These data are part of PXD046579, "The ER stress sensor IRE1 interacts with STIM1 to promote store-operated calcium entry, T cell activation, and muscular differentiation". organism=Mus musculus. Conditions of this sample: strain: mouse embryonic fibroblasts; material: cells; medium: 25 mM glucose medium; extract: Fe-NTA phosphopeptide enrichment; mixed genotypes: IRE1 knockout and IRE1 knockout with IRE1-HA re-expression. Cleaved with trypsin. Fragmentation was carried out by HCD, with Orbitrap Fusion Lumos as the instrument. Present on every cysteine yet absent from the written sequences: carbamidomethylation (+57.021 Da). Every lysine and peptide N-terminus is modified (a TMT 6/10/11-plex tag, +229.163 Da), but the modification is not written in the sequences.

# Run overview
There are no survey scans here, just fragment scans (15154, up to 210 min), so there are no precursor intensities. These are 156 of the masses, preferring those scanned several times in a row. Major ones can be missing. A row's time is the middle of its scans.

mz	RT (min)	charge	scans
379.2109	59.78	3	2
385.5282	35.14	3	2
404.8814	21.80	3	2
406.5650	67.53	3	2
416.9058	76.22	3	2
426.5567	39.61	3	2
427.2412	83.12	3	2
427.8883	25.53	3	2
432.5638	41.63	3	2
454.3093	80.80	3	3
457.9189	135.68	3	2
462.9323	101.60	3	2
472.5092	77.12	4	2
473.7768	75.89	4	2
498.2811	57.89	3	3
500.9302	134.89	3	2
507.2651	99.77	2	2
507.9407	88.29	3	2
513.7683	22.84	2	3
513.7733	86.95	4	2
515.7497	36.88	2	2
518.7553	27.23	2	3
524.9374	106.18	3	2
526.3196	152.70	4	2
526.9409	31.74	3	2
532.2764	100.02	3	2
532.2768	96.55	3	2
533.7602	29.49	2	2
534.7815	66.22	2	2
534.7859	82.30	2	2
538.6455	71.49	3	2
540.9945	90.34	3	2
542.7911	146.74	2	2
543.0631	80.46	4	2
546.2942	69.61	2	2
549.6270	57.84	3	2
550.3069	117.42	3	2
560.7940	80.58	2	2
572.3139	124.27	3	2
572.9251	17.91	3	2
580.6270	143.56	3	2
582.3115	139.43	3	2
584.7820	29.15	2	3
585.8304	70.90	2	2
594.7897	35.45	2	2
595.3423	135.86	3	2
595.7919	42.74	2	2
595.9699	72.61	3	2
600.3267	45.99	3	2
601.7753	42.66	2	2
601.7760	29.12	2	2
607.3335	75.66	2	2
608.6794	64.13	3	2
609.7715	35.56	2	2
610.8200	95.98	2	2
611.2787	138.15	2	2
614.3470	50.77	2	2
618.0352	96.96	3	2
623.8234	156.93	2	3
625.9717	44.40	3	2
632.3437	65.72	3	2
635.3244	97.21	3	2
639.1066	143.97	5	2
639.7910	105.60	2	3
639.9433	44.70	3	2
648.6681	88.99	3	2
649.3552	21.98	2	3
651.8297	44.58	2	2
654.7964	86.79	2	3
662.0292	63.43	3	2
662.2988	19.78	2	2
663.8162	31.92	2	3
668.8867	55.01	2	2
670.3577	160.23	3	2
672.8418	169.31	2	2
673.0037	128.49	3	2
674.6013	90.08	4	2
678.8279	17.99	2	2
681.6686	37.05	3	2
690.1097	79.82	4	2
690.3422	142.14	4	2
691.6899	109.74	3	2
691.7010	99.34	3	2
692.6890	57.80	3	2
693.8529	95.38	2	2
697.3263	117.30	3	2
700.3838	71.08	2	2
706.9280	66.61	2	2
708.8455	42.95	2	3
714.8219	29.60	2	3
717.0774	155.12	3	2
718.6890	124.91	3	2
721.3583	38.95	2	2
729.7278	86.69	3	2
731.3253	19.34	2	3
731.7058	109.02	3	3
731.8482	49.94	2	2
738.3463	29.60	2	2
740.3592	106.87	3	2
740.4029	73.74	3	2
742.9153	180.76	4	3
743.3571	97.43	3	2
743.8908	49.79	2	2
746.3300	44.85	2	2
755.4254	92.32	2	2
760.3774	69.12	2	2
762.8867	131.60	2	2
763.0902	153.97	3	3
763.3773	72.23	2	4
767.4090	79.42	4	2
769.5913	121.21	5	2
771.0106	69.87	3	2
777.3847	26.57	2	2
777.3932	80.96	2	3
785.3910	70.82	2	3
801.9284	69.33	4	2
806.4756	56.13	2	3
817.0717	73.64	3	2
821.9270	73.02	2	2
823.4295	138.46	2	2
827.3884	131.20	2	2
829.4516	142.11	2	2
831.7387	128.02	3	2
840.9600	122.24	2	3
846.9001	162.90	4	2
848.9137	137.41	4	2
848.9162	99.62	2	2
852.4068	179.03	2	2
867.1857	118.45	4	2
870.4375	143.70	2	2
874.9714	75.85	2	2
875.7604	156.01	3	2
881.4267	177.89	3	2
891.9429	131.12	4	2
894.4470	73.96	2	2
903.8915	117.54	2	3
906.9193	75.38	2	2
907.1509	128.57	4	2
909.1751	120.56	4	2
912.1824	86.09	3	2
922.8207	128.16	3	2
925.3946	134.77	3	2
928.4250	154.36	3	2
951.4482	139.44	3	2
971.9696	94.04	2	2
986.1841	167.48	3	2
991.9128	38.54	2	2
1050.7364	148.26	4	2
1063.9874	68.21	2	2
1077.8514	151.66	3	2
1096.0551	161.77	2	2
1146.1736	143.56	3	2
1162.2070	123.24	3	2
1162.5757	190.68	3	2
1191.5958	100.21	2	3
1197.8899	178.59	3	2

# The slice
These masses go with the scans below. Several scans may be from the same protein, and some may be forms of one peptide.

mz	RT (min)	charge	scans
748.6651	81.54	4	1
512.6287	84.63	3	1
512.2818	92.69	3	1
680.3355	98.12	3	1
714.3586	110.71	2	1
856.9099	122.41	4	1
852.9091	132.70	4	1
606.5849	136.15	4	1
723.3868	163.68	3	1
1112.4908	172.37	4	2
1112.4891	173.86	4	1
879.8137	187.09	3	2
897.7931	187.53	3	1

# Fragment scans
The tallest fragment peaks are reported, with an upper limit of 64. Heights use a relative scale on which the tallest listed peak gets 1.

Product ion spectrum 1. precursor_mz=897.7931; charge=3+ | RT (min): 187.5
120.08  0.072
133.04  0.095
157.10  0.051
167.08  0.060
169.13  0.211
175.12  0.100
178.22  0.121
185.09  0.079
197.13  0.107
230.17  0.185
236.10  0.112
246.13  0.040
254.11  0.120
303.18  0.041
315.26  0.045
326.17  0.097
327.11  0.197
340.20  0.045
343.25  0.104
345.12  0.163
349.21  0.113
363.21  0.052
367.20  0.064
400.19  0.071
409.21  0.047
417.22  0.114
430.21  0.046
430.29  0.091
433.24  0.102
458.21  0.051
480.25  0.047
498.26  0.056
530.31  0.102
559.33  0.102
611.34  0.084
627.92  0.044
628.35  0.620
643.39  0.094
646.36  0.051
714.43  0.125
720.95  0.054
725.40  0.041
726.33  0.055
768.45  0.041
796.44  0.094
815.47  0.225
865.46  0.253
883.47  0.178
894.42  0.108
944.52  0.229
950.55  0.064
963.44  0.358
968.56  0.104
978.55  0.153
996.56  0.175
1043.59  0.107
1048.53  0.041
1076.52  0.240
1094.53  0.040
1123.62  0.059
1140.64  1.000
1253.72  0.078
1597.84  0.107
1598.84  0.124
Best hit: LSES(+79.97)PASLPSCLPVETALINQR
Estimated confidence: almost certain
Close rivals: none
Ion assignments:
175.12  y(1)
303.18  y(2)
417.22  y(3)
530.31  y(4)
643.39  y(5)
714.43  y(6)
815.47  y(7)
944.52  y(8)
1043.59  y(9)
1140.64  y(10)
1253.72  y(11)
1597.84  y(14)
343.25  b(1)
430.29  b(2)
559.33  b(3)
726.33  b(4)
894.42  b(6)
1094.53  b(8)
400.19  y(3)-NH3
1123.62  y(10)-NH3
628.35  b(4)-H3PO4
725.40  b(5)-H3PO4
796.44  b(6)-H3PO4
883.47  b(7)-H3PO4
963.44  b(7)-H2O
996.56  b(8)-H3PO4
1076.52  b(8)-H2O
315.26  a(1)
157.10  int(PS-CO)
167.08  int(PS-H2O)
169.13  int(PV-CO)
185.09  int(PS)
197.13  int(PV)
326.17  int(PVE)
327.11  int(PSC-H2O)
345.12  int(PSC)
458.21  int(LPSC)
498.26  int(PVETA)
611.34  int(PVETAL)
133.04  immonium C(cam)
230.17  whole tag
1598.84  y(14) M+1

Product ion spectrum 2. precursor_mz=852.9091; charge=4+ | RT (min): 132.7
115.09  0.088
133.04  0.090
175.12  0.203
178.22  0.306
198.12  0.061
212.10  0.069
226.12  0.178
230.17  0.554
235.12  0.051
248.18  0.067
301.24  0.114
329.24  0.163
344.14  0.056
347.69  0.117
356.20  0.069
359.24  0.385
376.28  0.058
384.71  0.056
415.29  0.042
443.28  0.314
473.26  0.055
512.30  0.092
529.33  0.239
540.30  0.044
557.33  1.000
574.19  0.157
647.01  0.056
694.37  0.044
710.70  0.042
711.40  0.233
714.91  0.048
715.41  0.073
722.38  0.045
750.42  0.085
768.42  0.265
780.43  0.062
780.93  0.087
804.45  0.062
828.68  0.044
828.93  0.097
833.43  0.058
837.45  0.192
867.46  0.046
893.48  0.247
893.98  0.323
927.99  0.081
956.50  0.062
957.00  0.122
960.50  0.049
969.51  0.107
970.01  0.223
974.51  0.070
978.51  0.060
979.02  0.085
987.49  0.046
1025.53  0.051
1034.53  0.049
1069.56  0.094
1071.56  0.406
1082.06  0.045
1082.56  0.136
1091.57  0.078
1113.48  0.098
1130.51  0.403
Best hit: VNNPGGCSDPQTS(+79.97)PEMKPHSYLDAIR
Estimated confidence: highly likely
Close rivals: none
Ion assignments:
175.12  y(1)
359.24  y(3)
750.42  y(6)
837.45  y(7)
974.51  y(8)
1071.56  y(9)
714.91  y(10)++
780.43  y(11)++
893.48  y(13)++
329.24  b(1)
443.28  b(2)
557.33  b(3)
711.40  b(5)
768.42  b(6)
1130.51  b(9)
956.50  y(8)-H2O
927.99  y(14)-H3PO4++
978.51  y(15)-H3PO4++
540.30  b(3)-NH3
694.37  b(5)-NH3
1113.48  b(9)-NH3
301.24  a(1)
415.29  a(2)
529.33  a(3)
198.12  int(PQ-CO)
212.10  int(NP)
226.12  int(PQ)
235.12  int(PH)
574.19  int(PGGCSD)
133.04  immonium C(cam)
230.17  whole tag
715.41  y(10)++ M+1
780.93  y(11)++ M+1
893.98  y(13)++ M+1
979.02  y(15)-H3PO4++ M+1

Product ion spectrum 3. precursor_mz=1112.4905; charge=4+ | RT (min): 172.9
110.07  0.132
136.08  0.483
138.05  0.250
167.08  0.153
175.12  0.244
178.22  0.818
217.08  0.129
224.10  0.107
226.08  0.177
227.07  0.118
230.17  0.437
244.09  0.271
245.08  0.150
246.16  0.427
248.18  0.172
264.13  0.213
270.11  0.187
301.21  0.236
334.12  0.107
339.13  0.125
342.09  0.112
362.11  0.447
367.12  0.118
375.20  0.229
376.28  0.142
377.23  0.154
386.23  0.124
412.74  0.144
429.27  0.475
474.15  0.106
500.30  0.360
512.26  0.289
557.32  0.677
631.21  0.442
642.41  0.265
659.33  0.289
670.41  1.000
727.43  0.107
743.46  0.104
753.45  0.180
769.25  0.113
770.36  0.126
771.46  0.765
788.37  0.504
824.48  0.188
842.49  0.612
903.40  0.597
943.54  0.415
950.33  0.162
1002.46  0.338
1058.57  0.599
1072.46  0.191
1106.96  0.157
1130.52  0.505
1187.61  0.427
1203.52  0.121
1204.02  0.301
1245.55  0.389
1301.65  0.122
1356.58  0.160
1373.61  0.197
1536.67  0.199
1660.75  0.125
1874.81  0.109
Best hit: AQAGLTATDENEDDLGLPPS(+79.97)PGDSSYYQDQVDEFHEAR
Estimated confidence: about even
Close rivals: AQAGLTATDENEDDLGLPPSPGDS(+79.97)SYYQDQVDEFHEAR - less likely; AQAGLTATDENEDDLGLPPSPGDSS(+79.97)YYQDQVDEFHEAR - less likely
Localization is not certain.
Ion assignments (top candidate):
175.12  y(1)
246.16  y(2)
375.20  y(3)
512.26  y(4)
659.33  y(5)
788.37  y(6)
903.40  y(7)
1002.46  y(8)
1130.52  y(9)
1245.55  y(10)
1373.61  y(11)
1536.67  y(12)
301.21  b(1)
429.27  b(2)
500.30  b(3)
557.32  b(4)
670.41  b(5)
771.46  b(6)
842.49  b(7)
943.54  b(8)
1058.57  b(9)
1187.61  b(10)
1301.65  b(11)
1660.75  b(14)
770.36  y(6)-H2O
1356.58  y(11)-NH3
1203.52  y(21)-H3PO4++
753.45  b(6)-H2O
824.48  b(7)-H2O
642.41  a(5)
743.46  a(6)
217.08  int(TD)
226.08  int(EN-H2O)
227.07  int(DE-H2O)
244.09  int(EN)
245.08  int(DE)
270.11  int(PGD)
362.11  int(PPS(+79.97))
474.15  int(NEDD)
631.21  int(PPS(+79.97)PGD)
110.07  immonium H
136.08  immonium Y
230.17  whole tag
1204.02  y(21)-H3PO4++ M+1

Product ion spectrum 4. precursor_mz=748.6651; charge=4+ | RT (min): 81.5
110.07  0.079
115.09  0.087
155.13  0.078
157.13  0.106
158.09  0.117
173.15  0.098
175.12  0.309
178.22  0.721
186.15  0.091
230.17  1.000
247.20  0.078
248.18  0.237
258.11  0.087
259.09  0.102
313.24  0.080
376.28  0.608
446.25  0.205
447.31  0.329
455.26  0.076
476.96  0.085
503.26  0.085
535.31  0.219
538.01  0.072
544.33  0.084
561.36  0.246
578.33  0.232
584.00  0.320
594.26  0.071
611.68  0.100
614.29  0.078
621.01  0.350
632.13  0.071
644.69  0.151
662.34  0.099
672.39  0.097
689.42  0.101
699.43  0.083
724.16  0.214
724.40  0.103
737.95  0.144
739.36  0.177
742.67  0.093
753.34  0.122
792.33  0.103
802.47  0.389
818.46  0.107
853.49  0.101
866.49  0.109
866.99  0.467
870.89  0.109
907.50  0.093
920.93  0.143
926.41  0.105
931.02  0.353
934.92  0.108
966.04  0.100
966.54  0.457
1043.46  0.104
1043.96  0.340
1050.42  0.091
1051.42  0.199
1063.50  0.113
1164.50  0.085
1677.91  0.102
Best hit: KKEENSAEEQALEEQNAK
Estimated confidence: almost certain
Close rivals: none
Ion assignments:
376.28  y(1)
447.31  y(2)
561.36  y(3)
689.42  y(4)
818.46  y(5)
737.95  b(7)++
802.47  b(8)++
535.31  b(8)+++
866.99  b(9)++
578.33  b(9)+++
931.02  b(10)++
621.01  b(10)+++
966.54  b(11)++
644.69  b(11)+++
544.33  y(3)-NH3
672.39  y(4)-NH3
230.17  whole tag

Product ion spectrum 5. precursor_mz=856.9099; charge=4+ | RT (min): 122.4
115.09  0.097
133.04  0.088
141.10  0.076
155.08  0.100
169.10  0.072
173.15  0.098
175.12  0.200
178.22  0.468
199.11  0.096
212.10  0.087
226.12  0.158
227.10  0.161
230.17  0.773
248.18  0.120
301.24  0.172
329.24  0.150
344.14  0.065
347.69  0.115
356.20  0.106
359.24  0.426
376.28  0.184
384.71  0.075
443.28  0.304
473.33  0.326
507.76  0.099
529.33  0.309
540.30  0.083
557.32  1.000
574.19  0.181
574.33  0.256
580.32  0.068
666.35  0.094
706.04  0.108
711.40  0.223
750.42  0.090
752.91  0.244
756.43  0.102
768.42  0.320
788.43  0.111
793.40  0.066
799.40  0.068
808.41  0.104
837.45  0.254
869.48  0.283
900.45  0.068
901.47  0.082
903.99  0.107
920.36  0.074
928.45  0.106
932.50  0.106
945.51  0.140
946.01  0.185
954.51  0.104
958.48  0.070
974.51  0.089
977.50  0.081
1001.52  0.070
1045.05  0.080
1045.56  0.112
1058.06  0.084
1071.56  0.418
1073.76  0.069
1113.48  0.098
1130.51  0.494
Compared with scan 2, the neutral mass is about 16.00 Da heavier. The peaks in common include that scan's b(6), b(9), y(1), y(3), y(6), y(7), y(8) and y(9). Shifted by that mass, divided by the ion's charge: scan 2's y(11)++ to 788.43, y(13)++ to 901.47.
Best hit: VNNPGGCSDPQTS(+79.97)PEM(+15.99)KPHSYLDAIR
Estimated confidence: highly likely
Close rivals: VNNPGGCSDPQT(+79.97)SPEM(+15.99)KPHSYLDAIR - less likely
Localization is not certain.
Ion assignments (top candidate):
175.12  y(1)
359.24  y(3)
750.42  y(6)
837.45  y(7)
974.51  y(8)
1071.56  y(9)
788.43  y(11)++
901.47  y(13)++
329.24  b(1)
443.28  b(2)
557.32  b(3)
711.40  b(5)
768.42  b(6)
928.45  b(7)
1130.51  b(9)
756.43  y(11)-CH4SO++
869.48  y(13)-CH4SO++
540.30  b(3)-NH3
1113.48  b(9)-NH3
301.24  a(1)
529.33  a(3)
900.45  a(7)
155.08  int(PG)
199.11  int(PE-CO)
212.10  int(NP)
226.12  int(PQ)
227.10  int(PE)
574.19  int(PGGCSD)
133.04  immonium C(cam)
230.17  whole tag

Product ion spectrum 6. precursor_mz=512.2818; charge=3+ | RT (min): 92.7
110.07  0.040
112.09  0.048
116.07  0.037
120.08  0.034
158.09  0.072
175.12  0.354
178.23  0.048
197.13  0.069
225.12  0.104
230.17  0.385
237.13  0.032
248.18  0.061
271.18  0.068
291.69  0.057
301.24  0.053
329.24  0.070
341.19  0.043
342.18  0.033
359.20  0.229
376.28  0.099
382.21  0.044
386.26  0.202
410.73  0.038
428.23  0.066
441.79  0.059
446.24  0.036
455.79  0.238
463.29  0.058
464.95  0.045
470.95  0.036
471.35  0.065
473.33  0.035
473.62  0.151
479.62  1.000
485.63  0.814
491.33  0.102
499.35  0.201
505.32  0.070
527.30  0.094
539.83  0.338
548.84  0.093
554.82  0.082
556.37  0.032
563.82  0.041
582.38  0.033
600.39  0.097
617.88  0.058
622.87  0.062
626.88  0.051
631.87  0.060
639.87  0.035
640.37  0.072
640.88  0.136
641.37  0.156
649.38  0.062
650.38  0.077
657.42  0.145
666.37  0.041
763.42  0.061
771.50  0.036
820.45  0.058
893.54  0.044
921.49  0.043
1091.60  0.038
Best hit: VGLTGPRVS(+79.97)PSR
Estimated confidence: almost certain
Close rivals: none
Ion assignments:
175.12  y(1)
359.20  y(3)
329.24  b(1)
386.26  b(2)
499.35  b(3)
600.39  b(4)
657.42  b(5)
455.79  b(7)++
505.32  b(8)++
158.09  y(1)-NH3
341.19  y(3)-H2O
342.18  y(3)-NH3
428.23  y(4)-H3PO4
527.30  y(5)-H3PO4
554.82  y(11)-H3PO4++
582.38  b(4)-H2O
893.54  b(7)-NH3
539.83  b(9)-H3PO4++
631.87  b(11)-H3PO4++
301.24  a(1)
471.35  a(3)
479.62  p-H3PO4+++
112.09  immonium R-NH3
230.17  whole tag

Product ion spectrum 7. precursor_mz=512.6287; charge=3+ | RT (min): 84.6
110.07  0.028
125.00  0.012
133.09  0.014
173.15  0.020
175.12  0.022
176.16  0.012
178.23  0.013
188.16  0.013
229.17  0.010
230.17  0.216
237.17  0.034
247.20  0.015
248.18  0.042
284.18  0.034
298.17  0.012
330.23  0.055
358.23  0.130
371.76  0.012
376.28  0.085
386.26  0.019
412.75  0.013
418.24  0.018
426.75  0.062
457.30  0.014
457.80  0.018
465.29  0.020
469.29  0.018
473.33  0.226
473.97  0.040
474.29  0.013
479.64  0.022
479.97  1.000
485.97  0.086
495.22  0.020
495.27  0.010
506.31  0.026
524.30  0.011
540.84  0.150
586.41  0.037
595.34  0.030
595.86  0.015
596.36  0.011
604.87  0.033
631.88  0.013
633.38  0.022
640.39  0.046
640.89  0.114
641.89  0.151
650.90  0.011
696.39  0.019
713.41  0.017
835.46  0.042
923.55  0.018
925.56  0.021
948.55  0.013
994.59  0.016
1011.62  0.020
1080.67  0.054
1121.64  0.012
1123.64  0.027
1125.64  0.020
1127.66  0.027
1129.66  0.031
Best hit: QPS(+79.97)ATRLPK
Estimated confidence: almost certain
Close rivals: none
Ion assignments:
376.28  y(1)
473.33  y(2)
237.17  y(2)++
586.41  y(3)
371.76  y(4)++
457.80  y(6)++
358.23  b(1)
1080.67  y(8)-H3PO4
540.84  y(8)-H3PO4++
524.30  b(3)-H3PO4
595.34  b(4)-H3PO4
696.39  b(5)-H3PO4
426.75  b(6)-H3PO4++
330.23  a(1)
479.97  p-H3PO4+++
230.17  whole tag

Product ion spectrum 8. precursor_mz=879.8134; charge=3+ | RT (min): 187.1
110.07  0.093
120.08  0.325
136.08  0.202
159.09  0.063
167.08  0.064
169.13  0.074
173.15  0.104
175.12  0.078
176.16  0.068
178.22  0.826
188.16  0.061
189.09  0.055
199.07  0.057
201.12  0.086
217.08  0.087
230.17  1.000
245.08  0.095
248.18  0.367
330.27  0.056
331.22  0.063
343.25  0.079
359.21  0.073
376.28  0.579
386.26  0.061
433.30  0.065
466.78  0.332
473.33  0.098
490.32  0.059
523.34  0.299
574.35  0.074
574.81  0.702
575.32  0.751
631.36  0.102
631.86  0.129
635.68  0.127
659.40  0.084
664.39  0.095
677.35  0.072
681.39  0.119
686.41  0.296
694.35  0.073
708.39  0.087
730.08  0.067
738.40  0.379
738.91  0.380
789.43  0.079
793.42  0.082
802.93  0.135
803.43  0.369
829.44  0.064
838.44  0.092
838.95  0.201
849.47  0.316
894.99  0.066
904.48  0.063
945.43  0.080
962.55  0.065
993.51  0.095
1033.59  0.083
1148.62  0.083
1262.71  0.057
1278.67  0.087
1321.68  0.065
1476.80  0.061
Best hit: ETKDTDIVDEAIYYFK
Estimated confidence: almost certain
Close rivals: none
Ion assignments:
376.28  y(1)
523.34  y(2)
686.41  y(3)
849.47  y(4)
962.55  y(5)
359.21  b(1)
466.78  b(4)++
1033.59  b(5)
1148.62  b(6)
574.81  b(6)++
631.36  b(7)++
738.40  b(9)++
802.93  b(10)++
838.44  b(11)++
894.99  b(12)++
829.44  b(11)-H2O++
331.22  a(1)
120.08  immonium F
136.08  immonium Y
230.17  whole tag
575.32  b(6)++ M+1
631.86  b(7)++ M+1
738.91  b(9)++ M+1

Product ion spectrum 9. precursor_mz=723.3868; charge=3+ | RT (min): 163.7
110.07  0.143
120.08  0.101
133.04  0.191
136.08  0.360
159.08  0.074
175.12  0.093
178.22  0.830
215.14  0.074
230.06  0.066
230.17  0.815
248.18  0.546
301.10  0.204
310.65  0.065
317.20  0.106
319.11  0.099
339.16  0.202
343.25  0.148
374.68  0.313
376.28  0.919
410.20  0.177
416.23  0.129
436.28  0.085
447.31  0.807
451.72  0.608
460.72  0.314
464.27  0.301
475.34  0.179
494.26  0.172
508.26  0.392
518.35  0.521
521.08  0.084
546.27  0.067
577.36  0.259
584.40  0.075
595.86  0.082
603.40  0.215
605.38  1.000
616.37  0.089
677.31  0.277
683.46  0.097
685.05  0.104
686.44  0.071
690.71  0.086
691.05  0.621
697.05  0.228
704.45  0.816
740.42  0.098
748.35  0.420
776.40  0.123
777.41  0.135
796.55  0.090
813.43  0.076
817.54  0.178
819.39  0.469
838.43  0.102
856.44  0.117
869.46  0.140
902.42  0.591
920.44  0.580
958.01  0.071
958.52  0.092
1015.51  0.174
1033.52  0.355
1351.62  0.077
Best hit: ADM(+15.99)GGAATICSAIVSAAK
Estimated confidence: almost certain
Close rivals: none
Ion assignments:
376.28  y(1)
447.31  y(2)
518.35  y(3)
605.38  y(4)
704.45  y(5)
817.54  y(6)
416.23  b(2)
677.31  b(5)
748.35  b(6)
819.39  b(7)
920.44  b(8)
1033.52  b(9)
1351.62  b(12)
686.44  y(5)-H2O
436.28  y(7)-NH3++
856.44  b(8)-CH4SO
902.42  b(8)-H2O
1015.51  b(9)-H2O
159.08  int(SA)
215.14  int(TI)
301.10  int(CSA-H2O)
319.11  int(CSA)
133.04  immonium C(cam)
230.17  whole tag

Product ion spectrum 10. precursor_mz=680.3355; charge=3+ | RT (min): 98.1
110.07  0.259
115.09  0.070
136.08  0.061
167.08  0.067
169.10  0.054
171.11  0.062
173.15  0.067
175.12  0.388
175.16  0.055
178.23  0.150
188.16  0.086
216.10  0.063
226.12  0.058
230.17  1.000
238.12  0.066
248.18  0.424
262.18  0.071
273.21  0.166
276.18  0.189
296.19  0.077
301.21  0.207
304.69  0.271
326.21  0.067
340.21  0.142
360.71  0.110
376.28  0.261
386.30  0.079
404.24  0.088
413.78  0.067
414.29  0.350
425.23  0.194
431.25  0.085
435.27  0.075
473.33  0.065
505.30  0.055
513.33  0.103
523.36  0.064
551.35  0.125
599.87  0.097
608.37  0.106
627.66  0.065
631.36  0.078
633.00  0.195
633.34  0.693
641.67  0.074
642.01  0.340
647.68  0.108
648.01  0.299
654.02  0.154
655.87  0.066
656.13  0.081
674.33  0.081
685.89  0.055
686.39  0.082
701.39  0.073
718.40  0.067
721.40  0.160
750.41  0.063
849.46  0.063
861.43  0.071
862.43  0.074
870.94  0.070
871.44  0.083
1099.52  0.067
Best hit: ALHGAQTS(+79.97)DEERFLR
Estimated confidence: more likely than not
Close rivals: ALHGAQT(+79.97)SDEERFLR - less likely
Localization is not certain.
Ion assignments (top candidate):
175.12  y(1)
435.27  y(3)
296.19  y(4)++
360.71  y(5)++
849.46  y(6)
425.23  y(6)++
301.21  b(1)
414.29  b(2)
551.35  b(3)
276.18  b(3)++
608.37  b(4)
304.69  b(4)++
340.21  b(5)++
404.24  b(6)++
273.21  a(1)
386.30  a(2)
523.36  a(3)
647.68  p-H3PO4+++
674.33  p-H2O+++
110.07  immonium H
230.17  whole tag

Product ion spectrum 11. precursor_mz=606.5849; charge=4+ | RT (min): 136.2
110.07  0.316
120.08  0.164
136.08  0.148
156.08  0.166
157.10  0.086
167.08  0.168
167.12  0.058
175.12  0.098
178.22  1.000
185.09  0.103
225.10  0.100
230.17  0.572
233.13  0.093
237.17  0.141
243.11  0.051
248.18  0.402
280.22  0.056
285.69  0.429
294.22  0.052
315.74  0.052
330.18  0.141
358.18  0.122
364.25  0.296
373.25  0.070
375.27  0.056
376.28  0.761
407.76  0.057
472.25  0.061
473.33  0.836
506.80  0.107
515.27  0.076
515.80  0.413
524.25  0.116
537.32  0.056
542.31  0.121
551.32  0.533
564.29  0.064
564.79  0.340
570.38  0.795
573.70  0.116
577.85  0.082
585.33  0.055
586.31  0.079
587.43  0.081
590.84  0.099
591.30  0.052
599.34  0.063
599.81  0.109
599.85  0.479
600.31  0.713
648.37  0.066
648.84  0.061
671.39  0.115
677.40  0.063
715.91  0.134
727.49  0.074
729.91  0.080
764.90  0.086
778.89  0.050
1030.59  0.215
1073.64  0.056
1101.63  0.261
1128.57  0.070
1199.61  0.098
Best hit: KS(+79.97)ASTDAPPYPSIPPK
Estimated confidence: more likely than not
Close rivals: KSAS(+79.97)TDAPPYPSIPPK - less likely
Localization is not certain.
Ion assignments (top candidate):
376.28  y(1)
473.33  y(2)
237.17  y(2)++
570.38  y(3)
285.69  y(3)++
587.43  b(1)
294.22  b(1)++
1128.57  b(6)
564.79  b(6)++
1199.61  b(7)
600.31  b(7)++
648.84  b(8)++
778.89  b(10)++
727.49  b(3)-H3PO4
364.25  b(3)-H3PO4++
407.76  b(4)-H3PO4++
1101.63  b(7)-H3PO4
551.32  b(7)-H3PO4++
591.30  b(7)-H2O++
599.85  b(8)-H3PO4++
729.91  b(10)-H3PO4++
157.10  int(PS-CO)
167.08  int(PS-H2O)
185.09  int(PS)
358.18  int(PPY)
136.08  immonium Y
230.17  whole tag

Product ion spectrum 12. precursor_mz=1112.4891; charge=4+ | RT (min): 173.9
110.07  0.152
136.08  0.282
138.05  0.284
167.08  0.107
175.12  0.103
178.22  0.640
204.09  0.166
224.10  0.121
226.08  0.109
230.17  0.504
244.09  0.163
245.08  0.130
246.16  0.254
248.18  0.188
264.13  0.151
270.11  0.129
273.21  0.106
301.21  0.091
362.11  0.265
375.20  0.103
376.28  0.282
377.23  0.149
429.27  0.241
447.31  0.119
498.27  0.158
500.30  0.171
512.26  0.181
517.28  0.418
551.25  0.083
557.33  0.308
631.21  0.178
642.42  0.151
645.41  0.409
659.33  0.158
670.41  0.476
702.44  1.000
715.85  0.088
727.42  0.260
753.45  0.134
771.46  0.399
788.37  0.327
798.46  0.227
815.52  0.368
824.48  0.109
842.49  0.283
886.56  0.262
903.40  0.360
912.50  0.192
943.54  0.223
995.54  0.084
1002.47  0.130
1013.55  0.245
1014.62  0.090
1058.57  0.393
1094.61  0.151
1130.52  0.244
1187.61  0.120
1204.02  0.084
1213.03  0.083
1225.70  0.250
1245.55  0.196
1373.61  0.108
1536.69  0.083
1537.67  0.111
Best hit: AQAGLTATDENEDDLGLPPS(+79.97)PGDSSYYQDQVDEFHEAR
Estimated confidence: about even
Close rivals: AQAGLTATDENEDDLGLPPSPGDS(+79.97)SYYQDQVDEFHEAR - less likely; AQAGLTATDENEDDLGLPPSPGDSS(+79.97)YYQDQVDEFHEAR - less likely; AQAGLTATDENEDDLGLPPSPGDSSY(+79.97)YQDQVDEFHEAR - less likely
Localization is not certain.
Ion assignments (top candidate):
175.12  y(1)
246.16  y(2)
375.20  y(3)
512.26  y(4)
659.33  y(5)
788.37  y(6)
903.40  y(7)
1002.47  y(8)
1130.52  y(9)
1245.55  y(10)
1373.61  y(11)
1536.69  y(12)
301.21  b(1)
429.27  b(2)
500.30  b(3)
557.33  b(4)
670.41  b(5)
771.46  b(6)
842.49  b(7)
943.54  b(8)
1058.57  b(9)
1187.61  b(10)
753.45  b(6)-H2O
824.48  b(7)-H2O
273.21  a(1)
642.42  a(5)
226.08  int(EN-H2O)
244.09  int(EN)
245.08  int(DE)
270.11  int(PGD)
362.11  int(PPS(+79.97))
631.21  int(PPS(+79.97)PGD)
110.07  immonium H
136.08  immonium Y
230.17  whole tag

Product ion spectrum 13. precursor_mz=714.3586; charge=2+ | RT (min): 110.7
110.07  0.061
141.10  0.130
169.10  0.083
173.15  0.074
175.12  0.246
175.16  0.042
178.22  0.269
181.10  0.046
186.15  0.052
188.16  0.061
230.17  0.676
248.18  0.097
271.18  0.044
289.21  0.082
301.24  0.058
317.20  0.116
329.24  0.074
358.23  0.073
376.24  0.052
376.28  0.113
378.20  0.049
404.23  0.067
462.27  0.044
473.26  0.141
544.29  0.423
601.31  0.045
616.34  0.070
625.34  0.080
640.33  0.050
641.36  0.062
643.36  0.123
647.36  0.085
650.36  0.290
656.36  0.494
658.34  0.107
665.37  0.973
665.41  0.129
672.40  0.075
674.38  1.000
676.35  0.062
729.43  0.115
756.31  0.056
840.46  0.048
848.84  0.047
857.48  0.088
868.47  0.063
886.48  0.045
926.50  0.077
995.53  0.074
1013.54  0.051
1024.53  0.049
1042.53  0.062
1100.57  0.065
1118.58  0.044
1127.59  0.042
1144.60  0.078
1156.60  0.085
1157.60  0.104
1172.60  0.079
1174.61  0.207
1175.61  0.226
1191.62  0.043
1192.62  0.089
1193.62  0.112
Best hit: SSS(+79.97)QGPLSSIR
Estimated confidence: almost certain
Close rivals: none
Ion assignments:
175.12  y(1)
462.27  y(4)
672.40  y(6)
729.43  y(7)
857.48  y(8)
317.20  b(1)
404.23  b(2)
756.31  b(5)
271.18  y(2)-NH3
840.46  y(8)-NH3
926.50  y(9)-H3PO4
1013.54  y(10)-H3PO4
473.26  b(3)-H3PO4
601.31  b(4)-H3PO4
658.34  b(5)-H3PO4
868.47  b(7)-H3PO4
1042.53  b(9)-H3PO4
289.21  a(1)
376.24  a(2)
665.37  p-H3PO4++
230.17  whole tag

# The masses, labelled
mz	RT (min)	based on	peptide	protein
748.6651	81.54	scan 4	KKEENSAEEQALEEQNAK	Utp3
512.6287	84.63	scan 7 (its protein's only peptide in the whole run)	QPS(+79.97)ATRLPK	Mzt2 (rests on one peptide)
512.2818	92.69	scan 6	VGLTGPRVS(+79.97)PSR	Atg2a
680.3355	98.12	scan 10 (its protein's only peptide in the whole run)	ALHGAQTS(+79.97)DEERFLR (site uncertain)	Slirp (rests on one peptide)
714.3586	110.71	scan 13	SSS(+79.97)QGPLSSIR	Sh3d19
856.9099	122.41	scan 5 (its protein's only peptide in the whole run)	VNNPGGCSDPQTS(+79.97)PEM(+15.99)KPHSYLDAIR (site uncertain)	Mkrn2 (rests on one peptide)
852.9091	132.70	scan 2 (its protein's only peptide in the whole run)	VNNPGGCSDPQTS(+79.97)PEMKPHSYLDAIR	Mkrn2 (rests on one peptide)
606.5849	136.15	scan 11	KS(+79.97)ASTDAPPYPSIPPK (site uncertain)	Sh3d19
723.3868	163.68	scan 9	ADM(+15.99)GGAATICSAIVSAAK	Lap3
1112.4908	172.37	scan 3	AQAGLTATDENEDDLGLPPS(+79.97)PGDSSYYQDQVDEFHEAR (site uncertain)	Utp3
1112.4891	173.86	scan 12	AQAGLTATDENEDDLGLPPS(+79.97)PGDSSYYQDQVDEFHEAR (site uncertain)	Utp3
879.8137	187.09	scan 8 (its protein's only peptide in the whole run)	ETKDTDIVDEAIYYFK	Arpc3 (rests on one peptide)
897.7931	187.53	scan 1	LSES(+79.97)PASLPSCLPVETALINQR	Atg2a

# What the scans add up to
- Scans 1 and 6: 2 peptides of Autophagy-related protein 2 homolog A (Atg2a, Q6P4T0). These scans cover residues 1240-1261 and 1425-1436 of its 1914 residues.
- Scans 3, 4 and 12: 2 peptides of Something about silencing protein 10 (Utp3, Q9JI13). These scans cover residues 18-55 and 381-398 of its 469 residues.
- Scans 11 and 13: 2 peptides of SH3 domain-containing protein 19 (Sh3d19, A0A571BEF4). These scans cover residues 49-59 and 423-438 of its 1065 residues.